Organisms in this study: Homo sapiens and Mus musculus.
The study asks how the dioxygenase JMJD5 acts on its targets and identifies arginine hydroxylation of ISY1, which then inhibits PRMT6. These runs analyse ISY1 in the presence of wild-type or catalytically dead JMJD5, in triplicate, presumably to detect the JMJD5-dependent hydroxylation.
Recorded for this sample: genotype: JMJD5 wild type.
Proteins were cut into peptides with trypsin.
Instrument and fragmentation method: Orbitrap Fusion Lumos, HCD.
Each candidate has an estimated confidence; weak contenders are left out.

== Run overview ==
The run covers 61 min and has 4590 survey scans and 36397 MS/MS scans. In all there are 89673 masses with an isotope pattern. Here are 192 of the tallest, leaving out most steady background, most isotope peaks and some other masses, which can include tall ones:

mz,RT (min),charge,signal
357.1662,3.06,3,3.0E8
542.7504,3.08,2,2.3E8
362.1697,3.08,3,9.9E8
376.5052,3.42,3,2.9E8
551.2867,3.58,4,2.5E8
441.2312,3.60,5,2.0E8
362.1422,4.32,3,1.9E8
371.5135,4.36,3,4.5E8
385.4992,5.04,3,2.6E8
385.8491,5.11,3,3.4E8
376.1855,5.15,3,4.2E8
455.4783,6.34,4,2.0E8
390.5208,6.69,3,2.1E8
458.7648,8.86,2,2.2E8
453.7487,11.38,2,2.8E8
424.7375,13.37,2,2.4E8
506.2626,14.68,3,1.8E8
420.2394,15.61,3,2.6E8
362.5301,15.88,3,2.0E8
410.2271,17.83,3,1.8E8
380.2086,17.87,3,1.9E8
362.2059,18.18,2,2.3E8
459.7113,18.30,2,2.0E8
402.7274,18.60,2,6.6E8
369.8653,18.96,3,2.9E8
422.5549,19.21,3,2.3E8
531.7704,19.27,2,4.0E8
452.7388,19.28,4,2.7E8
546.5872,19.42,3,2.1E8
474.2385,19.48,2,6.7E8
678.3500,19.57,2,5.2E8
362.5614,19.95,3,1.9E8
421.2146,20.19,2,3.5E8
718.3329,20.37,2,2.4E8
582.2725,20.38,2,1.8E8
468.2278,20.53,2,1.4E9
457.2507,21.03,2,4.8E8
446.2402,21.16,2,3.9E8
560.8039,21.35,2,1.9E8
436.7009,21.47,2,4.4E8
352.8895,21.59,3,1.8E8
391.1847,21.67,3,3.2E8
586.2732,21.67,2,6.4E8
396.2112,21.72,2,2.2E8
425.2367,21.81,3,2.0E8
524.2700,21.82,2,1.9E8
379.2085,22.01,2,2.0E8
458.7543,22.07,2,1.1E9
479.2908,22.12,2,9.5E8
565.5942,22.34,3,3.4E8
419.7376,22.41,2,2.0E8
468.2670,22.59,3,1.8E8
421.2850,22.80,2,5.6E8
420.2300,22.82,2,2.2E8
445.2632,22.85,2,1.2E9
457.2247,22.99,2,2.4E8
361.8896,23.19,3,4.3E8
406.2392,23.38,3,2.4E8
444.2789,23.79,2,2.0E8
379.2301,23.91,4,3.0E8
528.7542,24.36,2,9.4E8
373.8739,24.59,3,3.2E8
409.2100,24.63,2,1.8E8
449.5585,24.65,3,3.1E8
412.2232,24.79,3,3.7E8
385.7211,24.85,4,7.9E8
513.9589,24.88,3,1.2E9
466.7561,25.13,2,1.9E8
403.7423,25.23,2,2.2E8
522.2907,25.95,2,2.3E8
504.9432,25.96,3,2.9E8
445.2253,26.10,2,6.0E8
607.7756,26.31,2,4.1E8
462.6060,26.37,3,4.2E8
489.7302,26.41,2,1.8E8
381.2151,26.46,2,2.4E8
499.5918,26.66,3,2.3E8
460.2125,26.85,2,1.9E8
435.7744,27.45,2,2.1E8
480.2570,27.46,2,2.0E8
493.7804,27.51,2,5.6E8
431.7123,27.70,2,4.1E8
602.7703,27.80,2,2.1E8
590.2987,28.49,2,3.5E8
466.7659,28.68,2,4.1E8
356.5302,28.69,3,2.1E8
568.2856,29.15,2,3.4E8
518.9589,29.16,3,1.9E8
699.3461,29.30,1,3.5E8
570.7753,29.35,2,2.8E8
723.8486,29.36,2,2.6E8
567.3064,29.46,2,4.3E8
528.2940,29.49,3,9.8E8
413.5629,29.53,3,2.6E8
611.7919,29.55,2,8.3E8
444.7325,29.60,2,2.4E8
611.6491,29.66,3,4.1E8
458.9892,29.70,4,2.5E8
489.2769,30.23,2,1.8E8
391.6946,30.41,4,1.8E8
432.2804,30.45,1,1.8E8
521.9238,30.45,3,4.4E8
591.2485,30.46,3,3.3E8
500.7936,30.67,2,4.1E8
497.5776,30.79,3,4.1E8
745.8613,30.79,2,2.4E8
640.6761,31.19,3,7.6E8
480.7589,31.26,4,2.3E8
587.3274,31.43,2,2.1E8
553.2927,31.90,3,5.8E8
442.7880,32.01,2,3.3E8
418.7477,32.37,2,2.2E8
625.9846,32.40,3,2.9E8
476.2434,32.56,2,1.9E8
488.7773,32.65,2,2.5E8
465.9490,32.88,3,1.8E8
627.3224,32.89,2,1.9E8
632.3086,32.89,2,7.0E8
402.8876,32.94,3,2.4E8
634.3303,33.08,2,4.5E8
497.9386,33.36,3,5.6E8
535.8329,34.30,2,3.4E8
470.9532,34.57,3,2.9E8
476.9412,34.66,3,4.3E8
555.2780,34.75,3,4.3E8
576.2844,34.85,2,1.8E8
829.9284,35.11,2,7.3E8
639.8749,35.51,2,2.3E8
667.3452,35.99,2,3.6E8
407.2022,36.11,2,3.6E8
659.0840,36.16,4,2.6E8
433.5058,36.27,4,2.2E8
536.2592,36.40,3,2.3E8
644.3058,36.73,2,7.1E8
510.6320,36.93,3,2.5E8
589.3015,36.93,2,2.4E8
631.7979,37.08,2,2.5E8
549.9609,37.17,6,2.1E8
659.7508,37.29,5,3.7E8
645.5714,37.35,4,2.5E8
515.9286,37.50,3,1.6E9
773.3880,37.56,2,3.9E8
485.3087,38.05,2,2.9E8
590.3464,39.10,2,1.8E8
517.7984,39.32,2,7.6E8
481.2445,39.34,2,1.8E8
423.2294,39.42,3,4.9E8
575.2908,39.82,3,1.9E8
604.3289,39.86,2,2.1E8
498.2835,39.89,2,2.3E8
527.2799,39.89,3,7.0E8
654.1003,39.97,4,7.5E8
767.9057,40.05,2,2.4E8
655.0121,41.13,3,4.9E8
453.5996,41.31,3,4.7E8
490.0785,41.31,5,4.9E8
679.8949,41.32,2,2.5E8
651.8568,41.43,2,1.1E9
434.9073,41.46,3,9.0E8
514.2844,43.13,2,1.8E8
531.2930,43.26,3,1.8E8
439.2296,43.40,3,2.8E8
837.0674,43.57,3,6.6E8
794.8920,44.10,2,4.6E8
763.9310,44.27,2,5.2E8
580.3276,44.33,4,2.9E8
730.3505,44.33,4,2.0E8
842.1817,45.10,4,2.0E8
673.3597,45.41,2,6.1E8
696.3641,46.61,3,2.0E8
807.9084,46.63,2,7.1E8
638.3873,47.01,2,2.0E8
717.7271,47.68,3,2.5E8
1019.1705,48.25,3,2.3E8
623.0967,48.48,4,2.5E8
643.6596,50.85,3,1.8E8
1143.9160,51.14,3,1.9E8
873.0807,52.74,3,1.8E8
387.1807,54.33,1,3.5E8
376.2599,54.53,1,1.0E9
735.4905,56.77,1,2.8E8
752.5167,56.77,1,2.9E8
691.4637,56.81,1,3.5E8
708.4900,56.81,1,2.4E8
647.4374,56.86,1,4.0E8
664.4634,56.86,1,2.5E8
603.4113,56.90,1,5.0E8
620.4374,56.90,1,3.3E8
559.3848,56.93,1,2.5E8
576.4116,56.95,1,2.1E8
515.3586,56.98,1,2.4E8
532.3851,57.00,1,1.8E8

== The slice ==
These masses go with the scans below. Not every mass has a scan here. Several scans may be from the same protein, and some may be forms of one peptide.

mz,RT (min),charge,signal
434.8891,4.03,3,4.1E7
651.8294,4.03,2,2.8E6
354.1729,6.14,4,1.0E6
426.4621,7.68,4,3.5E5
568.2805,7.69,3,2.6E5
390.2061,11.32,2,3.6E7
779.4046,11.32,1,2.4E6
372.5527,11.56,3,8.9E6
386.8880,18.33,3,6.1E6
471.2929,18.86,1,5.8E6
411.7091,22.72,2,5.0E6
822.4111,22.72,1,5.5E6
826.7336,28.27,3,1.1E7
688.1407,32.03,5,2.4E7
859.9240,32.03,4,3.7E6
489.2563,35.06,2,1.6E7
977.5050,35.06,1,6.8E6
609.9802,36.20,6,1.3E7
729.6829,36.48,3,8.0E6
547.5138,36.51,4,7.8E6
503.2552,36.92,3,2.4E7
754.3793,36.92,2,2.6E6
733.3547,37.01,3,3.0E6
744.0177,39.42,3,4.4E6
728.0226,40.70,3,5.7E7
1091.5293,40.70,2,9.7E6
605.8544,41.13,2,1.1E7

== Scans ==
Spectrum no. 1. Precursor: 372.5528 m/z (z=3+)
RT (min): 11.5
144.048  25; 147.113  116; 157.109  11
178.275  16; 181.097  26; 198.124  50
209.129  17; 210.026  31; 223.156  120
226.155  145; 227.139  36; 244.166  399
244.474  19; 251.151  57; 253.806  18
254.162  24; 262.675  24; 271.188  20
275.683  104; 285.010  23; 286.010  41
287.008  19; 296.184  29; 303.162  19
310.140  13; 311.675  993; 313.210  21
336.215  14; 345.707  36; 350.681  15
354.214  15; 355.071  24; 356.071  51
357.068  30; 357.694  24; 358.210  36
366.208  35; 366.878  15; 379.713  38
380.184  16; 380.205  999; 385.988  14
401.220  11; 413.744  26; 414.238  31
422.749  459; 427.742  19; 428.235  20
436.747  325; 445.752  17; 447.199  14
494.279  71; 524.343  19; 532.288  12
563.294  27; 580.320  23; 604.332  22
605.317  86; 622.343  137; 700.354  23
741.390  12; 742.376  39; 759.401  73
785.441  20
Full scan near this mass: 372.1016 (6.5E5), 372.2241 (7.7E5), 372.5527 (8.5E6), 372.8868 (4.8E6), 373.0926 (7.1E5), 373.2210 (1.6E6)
Candidates:
* RRPPDHIPK [secure]
Ions assigned:
380.205 b6^2+
311.675 b5^2+
244.166 y2
436.747 b7^2+
226.155 y2-H2O
622.343 b5
223.156 int HI-CO
147.113 y1
605.317 b5-NH3
759.401 b6
251.151 int HI
742.376 b6-NH3
227.139 y2-NH3
296.184 b2-NH3
254.162 b4^2+
604.332 b5-H2O
313.210 b2
428.235 b7-NH3^2+
427.742 b7-H2O^2+
303.162 b5-NH3^2+
366.878 precursor-NH3^3+
447.199 int PPDH
310.140 int PPD
741.390 b6-H2O
157.109 b2^2+

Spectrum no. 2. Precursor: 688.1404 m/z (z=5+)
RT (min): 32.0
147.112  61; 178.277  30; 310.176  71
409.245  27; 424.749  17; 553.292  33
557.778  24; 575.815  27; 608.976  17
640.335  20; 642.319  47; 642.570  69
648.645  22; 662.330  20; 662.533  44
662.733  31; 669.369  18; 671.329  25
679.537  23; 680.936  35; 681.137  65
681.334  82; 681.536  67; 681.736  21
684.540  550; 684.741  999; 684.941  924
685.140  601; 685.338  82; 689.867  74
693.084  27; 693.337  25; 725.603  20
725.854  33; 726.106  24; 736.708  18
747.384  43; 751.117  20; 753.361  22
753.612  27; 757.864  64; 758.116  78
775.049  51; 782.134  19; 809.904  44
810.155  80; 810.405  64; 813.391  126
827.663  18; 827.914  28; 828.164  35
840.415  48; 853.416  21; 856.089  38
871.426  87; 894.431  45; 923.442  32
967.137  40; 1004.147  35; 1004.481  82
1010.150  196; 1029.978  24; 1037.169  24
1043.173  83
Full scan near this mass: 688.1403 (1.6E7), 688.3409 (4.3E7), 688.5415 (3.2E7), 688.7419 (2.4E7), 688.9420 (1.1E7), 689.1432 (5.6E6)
Candidates:
* EALRQASDKDDRPFQGEDVENSRLAAEVYK [secure]
Ions assigned:
684.741 precursor-NH3^5+
684.941 precursor-NH3^5+ isotope
685.140 precursor-NH3^5+ 2nd isotope
684.540 precursor-H2O^5+
1010.150 b27^3+
813.391 y21^3+
871.426 b8
1043.173 b28^3+
685.338 precursor-NH3^5+ 3rd isotope
689.867 y12^2+
310.176 y2
147.112 y1
775.049 y20^3+
840.415 y15^2+
894.431 y23^3+
662.533 y29^5+ isotope
747.384 y13^2+
967.137 b26^3+
856.089 y22^3+
923.442 y24^3+
662.733 y29^5+ 2nd isotope
409.245 y3
575.815 y10^2+
693.337 b12^2+
1029.978 b18^2+
557.778 b10^2+
648.645 b17^3+
853.416 b8-H2O
662.330 y29^5+
640.335 y11^2+
669.369 b6
736.708 y19^3+

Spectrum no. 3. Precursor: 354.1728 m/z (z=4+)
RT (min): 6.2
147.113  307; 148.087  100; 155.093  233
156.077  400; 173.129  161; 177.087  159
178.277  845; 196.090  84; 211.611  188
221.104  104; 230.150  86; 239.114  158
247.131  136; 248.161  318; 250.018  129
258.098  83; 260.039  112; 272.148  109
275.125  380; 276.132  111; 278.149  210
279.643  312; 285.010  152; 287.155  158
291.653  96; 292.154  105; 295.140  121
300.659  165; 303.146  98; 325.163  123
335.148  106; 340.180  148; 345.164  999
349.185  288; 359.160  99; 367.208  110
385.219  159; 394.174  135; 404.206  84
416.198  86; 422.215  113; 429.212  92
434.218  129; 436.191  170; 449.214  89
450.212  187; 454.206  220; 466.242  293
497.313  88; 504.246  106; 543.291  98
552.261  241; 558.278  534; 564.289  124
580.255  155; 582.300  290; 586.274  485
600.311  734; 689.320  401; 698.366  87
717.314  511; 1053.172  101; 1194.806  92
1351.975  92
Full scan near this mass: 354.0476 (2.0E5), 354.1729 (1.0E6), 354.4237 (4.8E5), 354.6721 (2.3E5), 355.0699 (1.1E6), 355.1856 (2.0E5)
Candidates:
* MYREHPGGTHTK [secure]
Ions assigned:
600.311 y6
717.314 b5
586.274 int YREH
689.320 a5
248.161 y2
147.113 y1
582.300 y6-H2O
349.185 y7^2+
552.261 a4
450.212 int PGGTH
300.659 y6^2+
385.219 y3
580.255 b4
340.180 y7-H2O^2+
367.208 y3-H2O
272.148 y5^2+
359.160 b5^2+
543.291 y5
291.653 y6-H2O^2+
449.214 int YRE
230.150 y2-H2O

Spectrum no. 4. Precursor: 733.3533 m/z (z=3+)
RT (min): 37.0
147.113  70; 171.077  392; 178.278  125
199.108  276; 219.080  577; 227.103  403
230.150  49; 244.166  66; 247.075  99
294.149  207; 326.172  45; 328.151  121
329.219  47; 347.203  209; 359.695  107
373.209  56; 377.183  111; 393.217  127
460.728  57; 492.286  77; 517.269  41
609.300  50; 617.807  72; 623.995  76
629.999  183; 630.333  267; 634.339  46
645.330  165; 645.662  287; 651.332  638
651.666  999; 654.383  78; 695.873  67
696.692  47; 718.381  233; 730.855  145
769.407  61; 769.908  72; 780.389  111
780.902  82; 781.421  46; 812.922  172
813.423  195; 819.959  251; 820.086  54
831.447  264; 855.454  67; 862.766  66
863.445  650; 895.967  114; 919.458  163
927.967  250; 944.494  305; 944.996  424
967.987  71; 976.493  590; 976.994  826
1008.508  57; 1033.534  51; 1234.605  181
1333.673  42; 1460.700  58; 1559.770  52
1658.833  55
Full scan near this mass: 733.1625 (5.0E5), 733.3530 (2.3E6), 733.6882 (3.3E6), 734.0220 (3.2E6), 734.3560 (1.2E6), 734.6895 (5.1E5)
Candidates:
* DMPETSFTRTISNPEVVM[Oxidation]K [secure]
Ions assigned:
651.666 y17^3+ isotope
976.994 y17^2+ isotope
863.445 y15^2+
651.332 y17^3+
976.493 y17^2+
219.080 a2
944.996 y17-CH4SO^2+ isotope
944.494 y17-CH4SO^2+
831.447 y15-CH4SO^2+
927.967 y16^2+
718.381 y6
294.149 y2
813.423 y14^2+ isotope
812.922 y14^2+
919.458 y8
393.217 y3
328.151 int PET
895.967 y16-CH4SO^2+
359.695 y6^2+
247.075 b2
654.383 y6-CH4SO
492.286 y4
769.908 y13^2+ isotope
967.987 y17-NH3^2+
147.113 y1
855.454 y8-CH4SO
695.873 y12^2+
769.407 y13^2+
230.150 y2-CH4SO
329.219 y3-CH4SO
326.172 int PEV

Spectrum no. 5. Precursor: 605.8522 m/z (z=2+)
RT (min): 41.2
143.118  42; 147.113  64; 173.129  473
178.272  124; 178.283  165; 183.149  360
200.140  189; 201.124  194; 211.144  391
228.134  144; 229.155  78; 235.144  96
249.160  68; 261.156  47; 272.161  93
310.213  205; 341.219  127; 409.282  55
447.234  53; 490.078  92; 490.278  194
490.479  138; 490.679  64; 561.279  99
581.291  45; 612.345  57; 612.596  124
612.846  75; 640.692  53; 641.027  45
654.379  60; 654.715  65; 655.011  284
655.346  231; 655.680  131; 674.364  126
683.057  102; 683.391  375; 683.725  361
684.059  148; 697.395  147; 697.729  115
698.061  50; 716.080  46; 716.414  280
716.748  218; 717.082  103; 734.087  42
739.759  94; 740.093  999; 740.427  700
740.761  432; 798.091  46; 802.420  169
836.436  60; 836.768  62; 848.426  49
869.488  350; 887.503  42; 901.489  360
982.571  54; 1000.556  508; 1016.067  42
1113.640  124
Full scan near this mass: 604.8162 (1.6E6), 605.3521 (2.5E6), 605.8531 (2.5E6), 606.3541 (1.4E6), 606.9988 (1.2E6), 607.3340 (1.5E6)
Candidates:
* PLVVQLNWNK [secure]
Ions assigned:
1000.556 y8
211.144 b2
183.149 a2
901.489 y7
310.213 b3
802.420 y6
341.219 int VQL
674.364 y5
1113.640 y9
561.279 y4
147.113 y1
409.282 b4
447.234 y3
261.156 y2

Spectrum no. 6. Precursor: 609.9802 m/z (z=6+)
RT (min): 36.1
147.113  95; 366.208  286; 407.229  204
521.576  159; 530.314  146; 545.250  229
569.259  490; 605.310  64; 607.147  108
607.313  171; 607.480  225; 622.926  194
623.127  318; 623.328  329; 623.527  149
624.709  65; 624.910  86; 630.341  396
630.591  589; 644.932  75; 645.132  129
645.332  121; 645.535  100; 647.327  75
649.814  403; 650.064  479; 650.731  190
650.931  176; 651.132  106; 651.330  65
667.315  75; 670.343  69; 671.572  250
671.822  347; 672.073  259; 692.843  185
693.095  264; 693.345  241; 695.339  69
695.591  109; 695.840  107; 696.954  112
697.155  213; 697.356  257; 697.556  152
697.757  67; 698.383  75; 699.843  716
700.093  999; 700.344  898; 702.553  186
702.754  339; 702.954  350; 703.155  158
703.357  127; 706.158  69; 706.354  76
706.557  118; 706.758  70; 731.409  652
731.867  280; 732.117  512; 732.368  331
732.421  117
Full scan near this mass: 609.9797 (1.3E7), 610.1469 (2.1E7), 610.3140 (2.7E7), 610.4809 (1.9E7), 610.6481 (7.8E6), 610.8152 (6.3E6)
Candidates:
* RMQEFRSSDGRPDSGGTLRIYADSLKPNIPYK [uncertain]
Ions assigned:
731.409 y6
569.259 b9^2+
366.208 y6^2+
545.250 b4
607.480 precursor-NH3^6+ 2nd isotope
407.229 y3
607.313 precursor-NH3^6+ isotope
521.576 b13^3+
530.314 y9^2+
607.147 precursor-NH3^6+
147.113 y1
698.383 y19^3+

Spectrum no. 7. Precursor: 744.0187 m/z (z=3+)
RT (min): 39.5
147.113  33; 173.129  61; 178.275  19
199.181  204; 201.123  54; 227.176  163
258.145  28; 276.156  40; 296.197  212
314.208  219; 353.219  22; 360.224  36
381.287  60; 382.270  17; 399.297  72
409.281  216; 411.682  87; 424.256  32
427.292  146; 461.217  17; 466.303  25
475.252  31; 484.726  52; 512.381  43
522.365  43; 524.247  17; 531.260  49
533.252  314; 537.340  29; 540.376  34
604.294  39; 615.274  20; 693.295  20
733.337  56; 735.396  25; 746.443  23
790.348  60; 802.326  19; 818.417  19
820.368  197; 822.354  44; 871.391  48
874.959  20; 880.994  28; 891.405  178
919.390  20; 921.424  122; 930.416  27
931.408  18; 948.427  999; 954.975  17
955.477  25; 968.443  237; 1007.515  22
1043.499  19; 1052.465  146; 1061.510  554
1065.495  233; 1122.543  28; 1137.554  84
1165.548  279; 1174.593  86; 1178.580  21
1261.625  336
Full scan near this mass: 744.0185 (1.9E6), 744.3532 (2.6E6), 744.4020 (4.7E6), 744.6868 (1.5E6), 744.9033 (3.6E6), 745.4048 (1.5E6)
Candidates:
* [Carbamyl]-DYC[Carbamidomethyl]IARVMLPPGAQHSDEK [favoured]
Ions assigned:
533.252 y10^2+
1165.548 b9
968.443 y9
1065.495 y10
1052.465 b8
921.424 b7
411.682 b6^2+
1137.554 a9
484.726 y9^2+
871.391 y8
822.354 b6
276.156 y2
147.113 y1
258.145 y2-H2O
955.477 y17^2+ isotope
1178.580 y11
615.274 y5
874.959 y16^2+
818.417 y15^2+
461.217 b7^2+
524.247 y10-H2O^2+
954.975 y17^2+

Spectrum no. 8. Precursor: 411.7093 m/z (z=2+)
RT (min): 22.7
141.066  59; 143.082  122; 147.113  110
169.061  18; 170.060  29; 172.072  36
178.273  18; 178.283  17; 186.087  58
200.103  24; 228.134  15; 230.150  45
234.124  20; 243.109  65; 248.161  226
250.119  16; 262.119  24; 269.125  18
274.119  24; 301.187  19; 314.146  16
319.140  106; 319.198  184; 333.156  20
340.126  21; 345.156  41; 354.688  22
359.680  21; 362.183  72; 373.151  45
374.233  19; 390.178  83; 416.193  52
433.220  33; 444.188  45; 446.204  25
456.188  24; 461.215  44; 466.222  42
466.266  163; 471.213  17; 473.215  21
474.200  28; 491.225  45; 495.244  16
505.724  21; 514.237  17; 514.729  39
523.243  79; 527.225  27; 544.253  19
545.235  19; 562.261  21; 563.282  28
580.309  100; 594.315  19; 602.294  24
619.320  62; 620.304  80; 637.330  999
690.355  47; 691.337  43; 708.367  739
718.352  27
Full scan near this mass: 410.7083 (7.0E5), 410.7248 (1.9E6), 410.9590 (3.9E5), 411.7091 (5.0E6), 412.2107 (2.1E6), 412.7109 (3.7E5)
Candidates:
* [Carbamyl]-AAGNFATK [probable]
Ions assigned:
637.330 y6
708.367 y7
248.161 y2
319.198 y3
466.266 y4
147.113 y1
319.140 int GNF
580.309 y5
390.178 int AGNF
620.304 y6-NH3
243.109 b3
619.320 y6-H2O
186.087 b2
690.355 y7-H2O
230.150 y2-H2O
691.337 y7-NH3
172.072 int GN
563.282 y5-NH3
262.119 int NF
354.688 y7^2+
340.126 b4-NH3
234.124 int NF-CO
333.156 int NFA
301.187 y3-H2O

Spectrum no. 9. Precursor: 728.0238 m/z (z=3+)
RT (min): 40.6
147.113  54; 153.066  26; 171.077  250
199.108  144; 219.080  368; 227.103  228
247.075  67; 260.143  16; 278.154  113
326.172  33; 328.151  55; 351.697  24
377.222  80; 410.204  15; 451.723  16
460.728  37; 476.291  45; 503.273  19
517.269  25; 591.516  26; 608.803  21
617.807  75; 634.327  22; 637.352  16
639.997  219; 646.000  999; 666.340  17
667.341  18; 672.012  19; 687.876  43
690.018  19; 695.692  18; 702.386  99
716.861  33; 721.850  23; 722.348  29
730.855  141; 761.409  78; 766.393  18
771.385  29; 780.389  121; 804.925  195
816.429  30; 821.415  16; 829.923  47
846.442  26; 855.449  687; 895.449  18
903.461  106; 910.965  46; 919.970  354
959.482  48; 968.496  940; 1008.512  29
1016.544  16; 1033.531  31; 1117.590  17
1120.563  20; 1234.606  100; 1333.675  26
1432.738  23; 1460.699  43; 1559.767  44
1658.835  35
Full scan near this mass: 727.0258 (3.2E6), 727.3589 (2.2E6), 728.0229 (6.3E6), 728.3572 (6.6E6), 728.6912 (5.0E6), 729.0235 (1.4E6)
Against scan 4, the neutral mass is about 15.99 Da lighter. The peaks in common include that scan's b2 and y1. Moved by the same mass, divided by the ion's charge: that scan's y2 to 278.154, y3 to 377.222, y4 to 476.291, y6 to 702.386, y6^2+ to 351.697.
Candidates:
* DMPETSFTRTISNPEVVMK [secure]
Ions assigned:
646.000 y17^3+
968.496 y17^2+
855.449 y15^2+
219.080 a2
919.970 y16^2+
227.103 int PE
804.925 y14^2+
199.108 int PE-CO
278.154 y2
903.461 y8
702.386 y6
377.222 y3
761.409 y13^2+
247.075 b2
328.151 int PET
147.113 y1
910.965 y16-H2O^2+
476.291 y4
687.876 y12^2+
326.172 int PEV
816.429 y7
722.348 precursor-NH3^3+
846.442 y15-H2O^2+
351.697 y6^2+
1117.590 y10
1016.544 y9
260.143 y2-H2O
637.352 y11^2+

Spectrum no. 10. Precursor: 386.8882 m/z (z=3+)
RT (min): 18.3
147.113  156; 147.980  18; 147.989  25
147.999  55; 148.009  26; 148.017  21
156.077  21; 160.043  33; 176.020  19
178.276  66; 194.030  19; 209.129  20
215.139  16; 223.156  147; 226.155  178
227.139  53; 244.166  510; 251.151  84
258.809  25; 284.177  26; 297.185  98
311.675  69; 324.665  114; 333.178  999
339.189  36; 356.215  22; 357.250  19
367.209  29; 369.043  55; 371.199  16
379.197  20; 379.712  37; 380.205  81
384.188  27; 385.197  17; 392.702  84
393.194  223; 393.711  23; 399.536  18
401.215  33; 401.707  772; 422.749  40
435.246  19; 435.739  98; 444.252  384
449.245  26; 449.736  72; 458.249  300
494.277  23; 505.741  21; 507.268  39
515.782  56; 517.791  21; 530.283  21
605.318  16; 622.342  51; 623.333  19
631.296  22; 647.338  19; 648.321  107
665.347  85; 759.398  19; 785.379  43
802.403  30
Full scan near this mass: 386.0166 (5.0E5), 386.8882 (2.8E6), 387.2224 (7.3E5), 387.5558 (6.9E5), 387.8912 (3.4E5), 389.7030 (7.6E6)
Relative to scan 1, the neutral mass is about 43.01 Da heavier. Shared peaks include scan 1's y1 and y2. Moved by the same mass, divided by the ion's charge: scan 1's b2 to 356.215, b5 to 665.347, b5^2+ to 333.178, b6 to 802.403, b6^2+ to 401.707.
Candidates:
* [Carbamyl]-RRPPDHIPK [favoured]
Ions assigned:
333.178 b5^2+
401.707 b6^2+
244.166 y2
458.249 b7^2+
393.194 b6-NH3^2+
226.155 y2-H2O
147.113 y1
223.156 int HI-CO
324.665 b5-NH3^2+
648.321 b5-NH3
665.347 b5
392.702 b6-H2O^2+
251.151 int HI
449.736 b7-NH3^2+
227.139 b3^2+
785.379 b6-NH3
339.189 b2-NH3
802.403 b6
449.245 b7-H2O^2+
393.711 y7-NH3^2+
356.215 b2
647.338 b5-H2O
357.250 y3

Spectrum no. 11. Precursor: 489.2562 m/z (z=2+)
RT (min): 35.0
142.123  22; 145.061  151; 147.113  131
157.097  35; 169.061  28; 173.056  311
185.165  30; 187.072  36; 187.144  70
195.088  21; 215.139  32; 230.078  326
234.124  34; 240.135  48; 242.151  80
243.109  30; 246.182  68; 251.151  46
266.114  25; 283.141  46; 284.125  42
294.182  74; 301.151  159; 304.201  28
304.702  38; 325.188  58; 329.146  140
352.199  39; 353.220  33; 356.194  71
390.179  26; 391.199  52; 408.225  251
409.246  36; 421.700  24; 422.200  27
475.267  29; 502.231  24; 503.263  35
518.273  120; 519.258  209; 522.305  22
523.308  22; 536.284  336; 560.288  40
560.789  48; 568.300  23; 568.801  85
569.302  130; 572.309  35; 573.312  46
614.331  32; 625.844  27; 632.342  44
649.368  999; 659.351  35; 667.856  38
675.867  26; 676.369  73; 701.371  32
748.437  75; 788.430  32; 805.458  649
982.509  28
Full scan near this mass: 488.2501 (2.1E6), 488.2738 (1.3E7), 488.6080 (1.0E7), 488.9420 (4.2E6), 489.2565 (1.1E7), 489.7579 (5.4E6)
Candidates:
* [Carbamyl]-EGVIQNFK [probable]
Ions assigned:
649.368 y5
805.458 y7
536.284 y4
230.078 b2
173.056 b1
408.225 y3
519.258 y4-NH3
301.151 a3
145.061 a1
329.146 b3
147.113 y1
518.273 y4-H2O
242.151 int IQ
748.437 y6
294.182 y2
356.194 int IQN
325.188 y5^2+
391.199 y3-NH3
632.342 y5-NH3
157.097 int GV
503.263 int IQNF
788.430 y7-NH3
243.109 int QN
390.179 int QNF

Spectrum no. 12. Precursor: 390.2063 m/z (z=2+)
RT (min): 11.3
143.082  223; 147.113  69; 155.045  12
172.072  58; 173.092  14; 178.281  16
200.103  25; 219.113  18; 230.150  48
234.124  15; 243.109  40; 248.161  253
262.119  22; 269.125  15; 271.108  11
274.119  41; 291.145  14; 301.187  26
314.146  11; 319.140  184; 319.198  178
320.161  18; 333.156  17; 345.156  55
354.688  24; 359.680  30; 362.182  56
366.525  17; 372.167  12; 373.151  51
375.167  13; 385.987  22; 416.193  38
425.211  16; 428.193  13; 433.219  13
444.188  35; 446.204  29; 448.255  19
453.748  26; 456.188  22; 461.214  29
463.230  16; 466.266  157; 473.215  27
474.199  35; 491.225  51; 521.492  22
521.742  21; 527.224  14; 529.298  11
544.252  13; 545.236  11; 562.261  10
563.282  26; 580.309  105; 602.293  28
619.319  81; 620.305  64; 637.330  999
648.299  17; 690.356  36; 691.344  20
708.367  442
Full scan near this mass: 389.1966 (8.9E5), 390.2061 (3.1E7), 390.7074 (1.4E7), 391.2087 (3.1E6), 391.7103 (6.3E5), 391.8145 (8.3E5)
Against scan 8, the neutral mass is about 43.01 Da lighter. Recurring here: that scan's y1, y2, y3, y4, y5, y6, y7 and y7^2+. Shifted by that mass: scan 8's b2 to 143.082, b3 to 200.103.
Candidates:
* AAGNFATK [secure]
Ions assigned:
637.330 y6
708.367 y7
248.161 y2
143.082 b2
319.140 int GNF
319.198 y3
466.266 y4
580.309 y5
619.319 y6-H2O
147.113 y1
620.305 y6-NH3
172.072 int GN
230.150 y2-H2O
243.109 int AGN
690.356 y7-H2O
444.188 b5-NH3
461.214 b5
563.282 y5-NH3
301.187 y3-H2O
200.103 b3
354.688 y7^2+
262.119 int NF
691.344 y7-NH3
448.255 y4-H2O
219.113 int FA
320.161 int FAT
333.156 int NFA
234.124 int NF-CO
173.092 int AT
433.219 a5
314.146 b4

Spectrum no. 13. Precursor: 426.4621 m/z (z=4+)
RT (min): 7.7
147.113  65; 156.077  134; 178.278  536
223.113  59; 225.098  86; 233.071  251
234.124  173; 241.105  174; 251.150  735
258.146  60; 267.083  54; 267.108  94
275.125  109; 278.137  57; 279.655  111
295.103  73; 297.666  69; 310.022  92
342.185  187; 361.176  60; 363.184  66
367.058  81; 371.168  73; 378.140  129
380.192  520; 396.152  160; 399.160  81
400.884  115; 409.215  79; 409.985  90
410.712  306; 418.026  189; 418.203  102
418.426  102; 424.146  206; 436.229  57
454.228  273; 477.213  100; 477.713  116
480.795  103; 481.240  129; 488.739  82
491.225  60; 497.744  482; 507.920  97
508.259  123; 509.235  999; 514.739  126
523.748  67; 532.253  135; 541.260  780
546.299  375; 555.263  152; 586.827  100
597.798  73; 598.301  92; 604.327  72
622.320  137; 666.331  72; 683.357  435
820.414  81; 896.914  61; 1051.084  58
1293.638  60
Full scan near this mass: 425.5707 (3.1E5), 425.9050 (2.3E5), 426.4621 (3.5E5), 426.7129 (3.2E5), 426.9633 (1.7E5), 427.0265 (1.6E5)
Candidates:
* LHEELSSSHHNREK [secure]
Ions assigned:
509.235 b4
541.260 y9^2+
251.150 b2
380.192 b3
497.744 y8^2+
683.357 y5
546.299 y4
410.712 y6^2+
454.228 y7^2+
342.185 y5^2+
396.152 int HEE
622.320 b5
532.253 y9-H2O^2+
481.240 a4
378.140 int HEE-H2O
275.125 int HH
267.108 int HE
598.301 y10^2+ isotope
225.098 int SH
488.739 y8-H2O^2+
399.160 int SSSH
820.414 y6
597.798 y10^2+
666.331 y5-NH3
147.113 y1
491.225 b4-H2O
258.146 y2-H2O
361.176 y9^3+

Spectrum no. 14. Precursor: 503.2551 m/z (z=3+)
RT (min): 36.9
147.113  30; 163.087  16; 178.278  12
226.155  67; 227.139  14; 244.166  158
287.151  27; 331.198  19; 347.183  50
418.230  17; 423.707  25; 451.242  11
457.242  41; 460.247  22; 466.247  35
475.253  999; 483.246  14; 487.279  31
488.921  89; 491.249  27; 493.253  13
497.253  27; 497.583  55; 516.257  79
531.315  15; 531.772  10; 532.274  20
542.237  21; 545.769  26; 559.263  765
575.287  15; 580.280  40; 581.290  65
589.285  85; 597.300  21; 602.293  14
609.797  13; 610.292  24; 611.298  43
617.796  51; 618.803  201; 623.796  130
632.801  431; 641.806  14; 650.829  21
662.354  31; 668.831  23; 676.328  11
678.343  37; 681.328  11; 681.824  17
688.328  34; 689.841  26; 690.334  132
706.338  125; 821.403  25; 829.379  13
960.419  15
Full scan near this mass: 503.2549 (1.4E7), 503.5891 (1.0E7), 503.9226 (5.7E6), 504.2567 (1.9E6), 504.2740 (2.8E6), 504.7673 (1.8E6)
Candidates:
* [Carbamyl]-FRPDMRMLSSPK [probable]
Ions assigned:
475.253 y8^2+
559.263 b4
632.801 b10^2+
244.166 y2
623.796 b10-H2O^2+
589.285 b9^2+
226.155 y2-H2O
581.290 y10^2+
497.583 precursor-NH3^3+
347.183 b2
580.280 b9-H2O^2+
466.247 y8-H2O^2+
662.354 y6
147.113 y1
497.253 precursor-H2O^3+
545.769 b8^2+
423.707 b6^2+
542.237 b4-NH3
650.829 y11-NH3^2+
532.274 int MRML
331.198 y3
418.230 y4
681.824 b11^2+ isotope
163.087 a1
960.419 b7-NH3
531.315 y5
227.139 y2-NH3
829.379 b6-NH3
681.328 b11^2+

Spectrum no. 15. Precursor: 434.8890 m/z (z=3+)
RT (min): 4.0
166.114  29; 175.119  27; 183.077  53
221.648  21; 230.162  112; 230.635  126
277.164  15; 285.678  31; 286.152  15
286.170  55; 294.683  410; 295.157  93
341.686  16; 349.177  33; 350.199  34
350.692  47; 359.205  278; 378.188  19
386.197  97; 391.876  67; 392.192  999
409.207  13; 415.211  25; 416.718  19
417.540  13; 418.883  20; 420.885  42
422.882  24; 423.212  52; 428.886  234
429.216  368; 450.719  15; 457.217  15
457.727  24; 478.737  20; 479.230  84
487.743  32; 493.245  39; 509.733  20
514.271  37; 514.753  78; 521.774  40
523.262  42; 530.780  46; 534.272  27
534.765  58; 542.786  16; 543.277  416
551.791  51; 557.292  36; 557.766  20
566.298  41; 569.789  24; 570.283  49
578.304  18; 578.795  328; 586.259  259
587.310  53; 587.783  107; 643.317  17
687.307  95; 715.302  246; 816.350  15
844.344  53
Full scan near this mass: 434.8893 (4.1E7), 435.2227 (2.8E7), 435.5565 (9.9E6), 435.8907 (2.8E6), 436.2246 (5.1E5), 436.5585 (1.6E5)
Candidates:
* [Acetyl]-SAGGRDEERRK [secure]
Ions assigned:
543.277 y9-NH3^2+
294.683 y4^2+
429.216 precursor-NH3^3+
578.795 y10-NH3^2+
359.205 y5^2+
586.259 b6
715.302 b7
428.886 precursor-H2O^3+
230.162 y3^2+
687.307 a7
391.876 y10^3+
286.170 y4-NH3^2+
587.310 y10^2+
183.077 b2-H2O
844.344 b8
551.791 y9^2+
350.692 y5-NH3^2+
514.271 y8-H2O^2+
350.199 y5-H2O^2+
285.678 y4-H2O^2+
221.648 y3-NH3^2+
416.718 y6^2+
578.304 y10-H2O^2+
542.786 y9-H2O^2+
816.350 a8
286.152 int ER

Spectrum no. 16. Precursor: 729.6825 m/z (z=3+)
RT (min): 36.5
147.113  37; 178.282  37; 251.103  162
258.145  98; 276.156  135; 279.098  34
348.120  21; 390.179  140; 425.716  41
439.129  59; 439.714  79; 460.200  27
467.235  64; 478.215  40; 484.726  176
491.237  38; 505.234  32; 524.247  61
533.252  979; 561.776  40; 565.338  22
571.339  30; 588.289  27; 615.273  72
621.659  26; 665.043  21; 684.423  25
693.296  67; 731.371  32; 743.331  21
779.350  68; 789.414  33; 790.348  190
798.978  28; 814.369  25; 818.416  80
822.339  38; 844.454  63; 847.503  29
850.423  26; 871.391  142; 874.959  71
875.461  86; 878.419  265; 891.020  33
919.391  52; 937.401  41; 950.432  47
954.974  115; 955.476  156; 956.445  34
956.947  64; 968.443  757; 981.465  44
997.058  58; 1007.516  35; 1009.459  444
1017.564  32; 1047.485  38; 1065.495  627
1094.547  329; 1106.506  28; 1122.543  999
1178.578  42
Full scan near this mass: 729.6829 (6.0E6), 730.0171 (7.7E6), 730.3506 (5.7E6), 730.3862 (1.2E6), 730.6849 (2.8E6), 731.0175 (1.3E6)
Candidates:
* DYC[Carbamidomethyl]IARVMLPPGAQHSDEK [secure]
Ions assigned:
1122.543 b9
533.252 y10^2+
968.443 y9
1065.495 y10
1009.459 b8
1094.547 a9
878.419 b7
484.726 y9^2+
251.103 a2
955.476 y17^2+ isotope
871.391 y8
390.179 b6^2+
276.156 y2
954.974 y17^2+
258.145 y2-H2O
875.461 y16^2+ isotope
818.416 y15^2+
439.714 b7^2+
615.273 y5
874.959 y16^2+
779.350 b6
956.947 b17^2+ isotope
524.247 y10-H2O^2+
439.129 b3
950.432 y9-H2O
981.465 a8
1178.578 y11
561.776 b9^2+
478.215 y4
1047.485 y10-H2O
491.237 int PGAQH
147.113 y1
956.445 b17^2+
279.098 b2
505.234 b8^2+
460.200 y4-H2O
588.289 int PPGAQH
850.423 a7
814.369 y7
743.331 y6

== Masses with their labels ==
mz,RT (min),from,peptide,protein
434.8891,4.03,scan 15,[Acetyl]-SAGGRDEERRK,AFDN
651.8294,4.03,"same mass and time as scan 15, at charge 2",[Acetyl]-SAGGRDEERRK,AFDN
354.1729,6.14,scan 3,MYREHPGGTHTK,CIR1
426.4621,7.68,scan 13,LHEELSSSHHNREK,CIR1
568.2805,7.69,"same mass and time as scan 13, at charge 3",LHEELSSSHHNREK,CIR1
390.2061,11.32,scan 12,AAGNFATK,AFDN
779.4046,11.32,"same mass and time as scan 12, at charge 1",AAGNFATK,AFDN
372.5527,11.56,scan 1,RRPPDHIPK,AFDN
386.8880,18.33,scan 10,[Carbamyl]-RRPPDHIPK (uncertain),"AFDN, if the peptide is right"
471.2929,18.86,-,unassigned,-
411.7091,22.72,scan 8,[Carbamyl]-AAGNFATK,AFDN
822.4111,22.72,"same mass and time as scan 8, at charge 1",[Carbamyl]-AAGNFATK,AFDN
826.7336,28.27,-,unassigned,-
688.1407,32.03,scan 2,EALRQASDKDDRPFQGEDVENSRLAAEVYK,AFDN
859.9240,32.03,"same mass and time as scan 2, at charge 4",EALRQASDKDDRPFQGEDVENSRLAAEVYK,AFDN
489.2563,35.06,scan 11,[Carbamyl]-EGVIQNFK,AFDN
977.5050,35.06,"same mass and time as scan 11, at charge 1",[Carbamyl]-EGVIQNFK,AFDN
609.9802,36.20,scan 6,RMQEFRSSDGRPDSGGTLRIYADSLKPNIPYK (uncertain),"AFDN, if the peptide is right"
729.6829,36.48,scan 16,DYC[Carbamidomethyl]IARVMLPPGAQHSDEK,AFDN
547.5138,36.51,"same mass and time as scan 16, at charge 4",DYC[Carbamidomethyl]IARVMLPPGAQHSDEK,AFDN
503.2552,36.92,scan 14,[Carbamyl]-FRPDMRMLSSPK,AFDN
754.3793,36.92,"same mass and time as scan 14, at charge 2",[Carbamyl]-FRPDMRMLSSPK,AFDN
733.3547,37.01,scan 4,DMPETSFTRTISNPEVVM[Oxidation]K,AFDN
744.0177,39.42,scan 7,[Carbamyl]-DYC[Carbamidomethyl]IARVMLPPGAQHSDEK (uncertain),"AFDN, if the peptide is right"
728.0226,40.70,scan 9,DMPETSFTRTISNPEVVMK,AFDN
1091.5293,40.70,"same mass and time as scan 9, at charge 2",DMPETSFTRTISNPEVVMK,AFDN
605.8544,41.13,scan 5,PLVVQLNWNK,AFDN

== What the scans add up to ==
- Scans 1, 2, 4, 5, 8, 9, 11, 12, 14, 15 and 16: 9 peptides of Afadin (AFDN, P55196). These scans cover residues 2-12, 51-58, 79-90, 110-119, 151-158, 175-223, 294-312 and 345-353 of its 1824 residues. Scans 6, 7 and 10 may belong here too.
- Scans 3 and 13: 2 peptides of Corepressor interacting with RBPJ 1 (CIR1, Q86X95). These scans cover residues 318-331 and 434-445 of its 450 residues.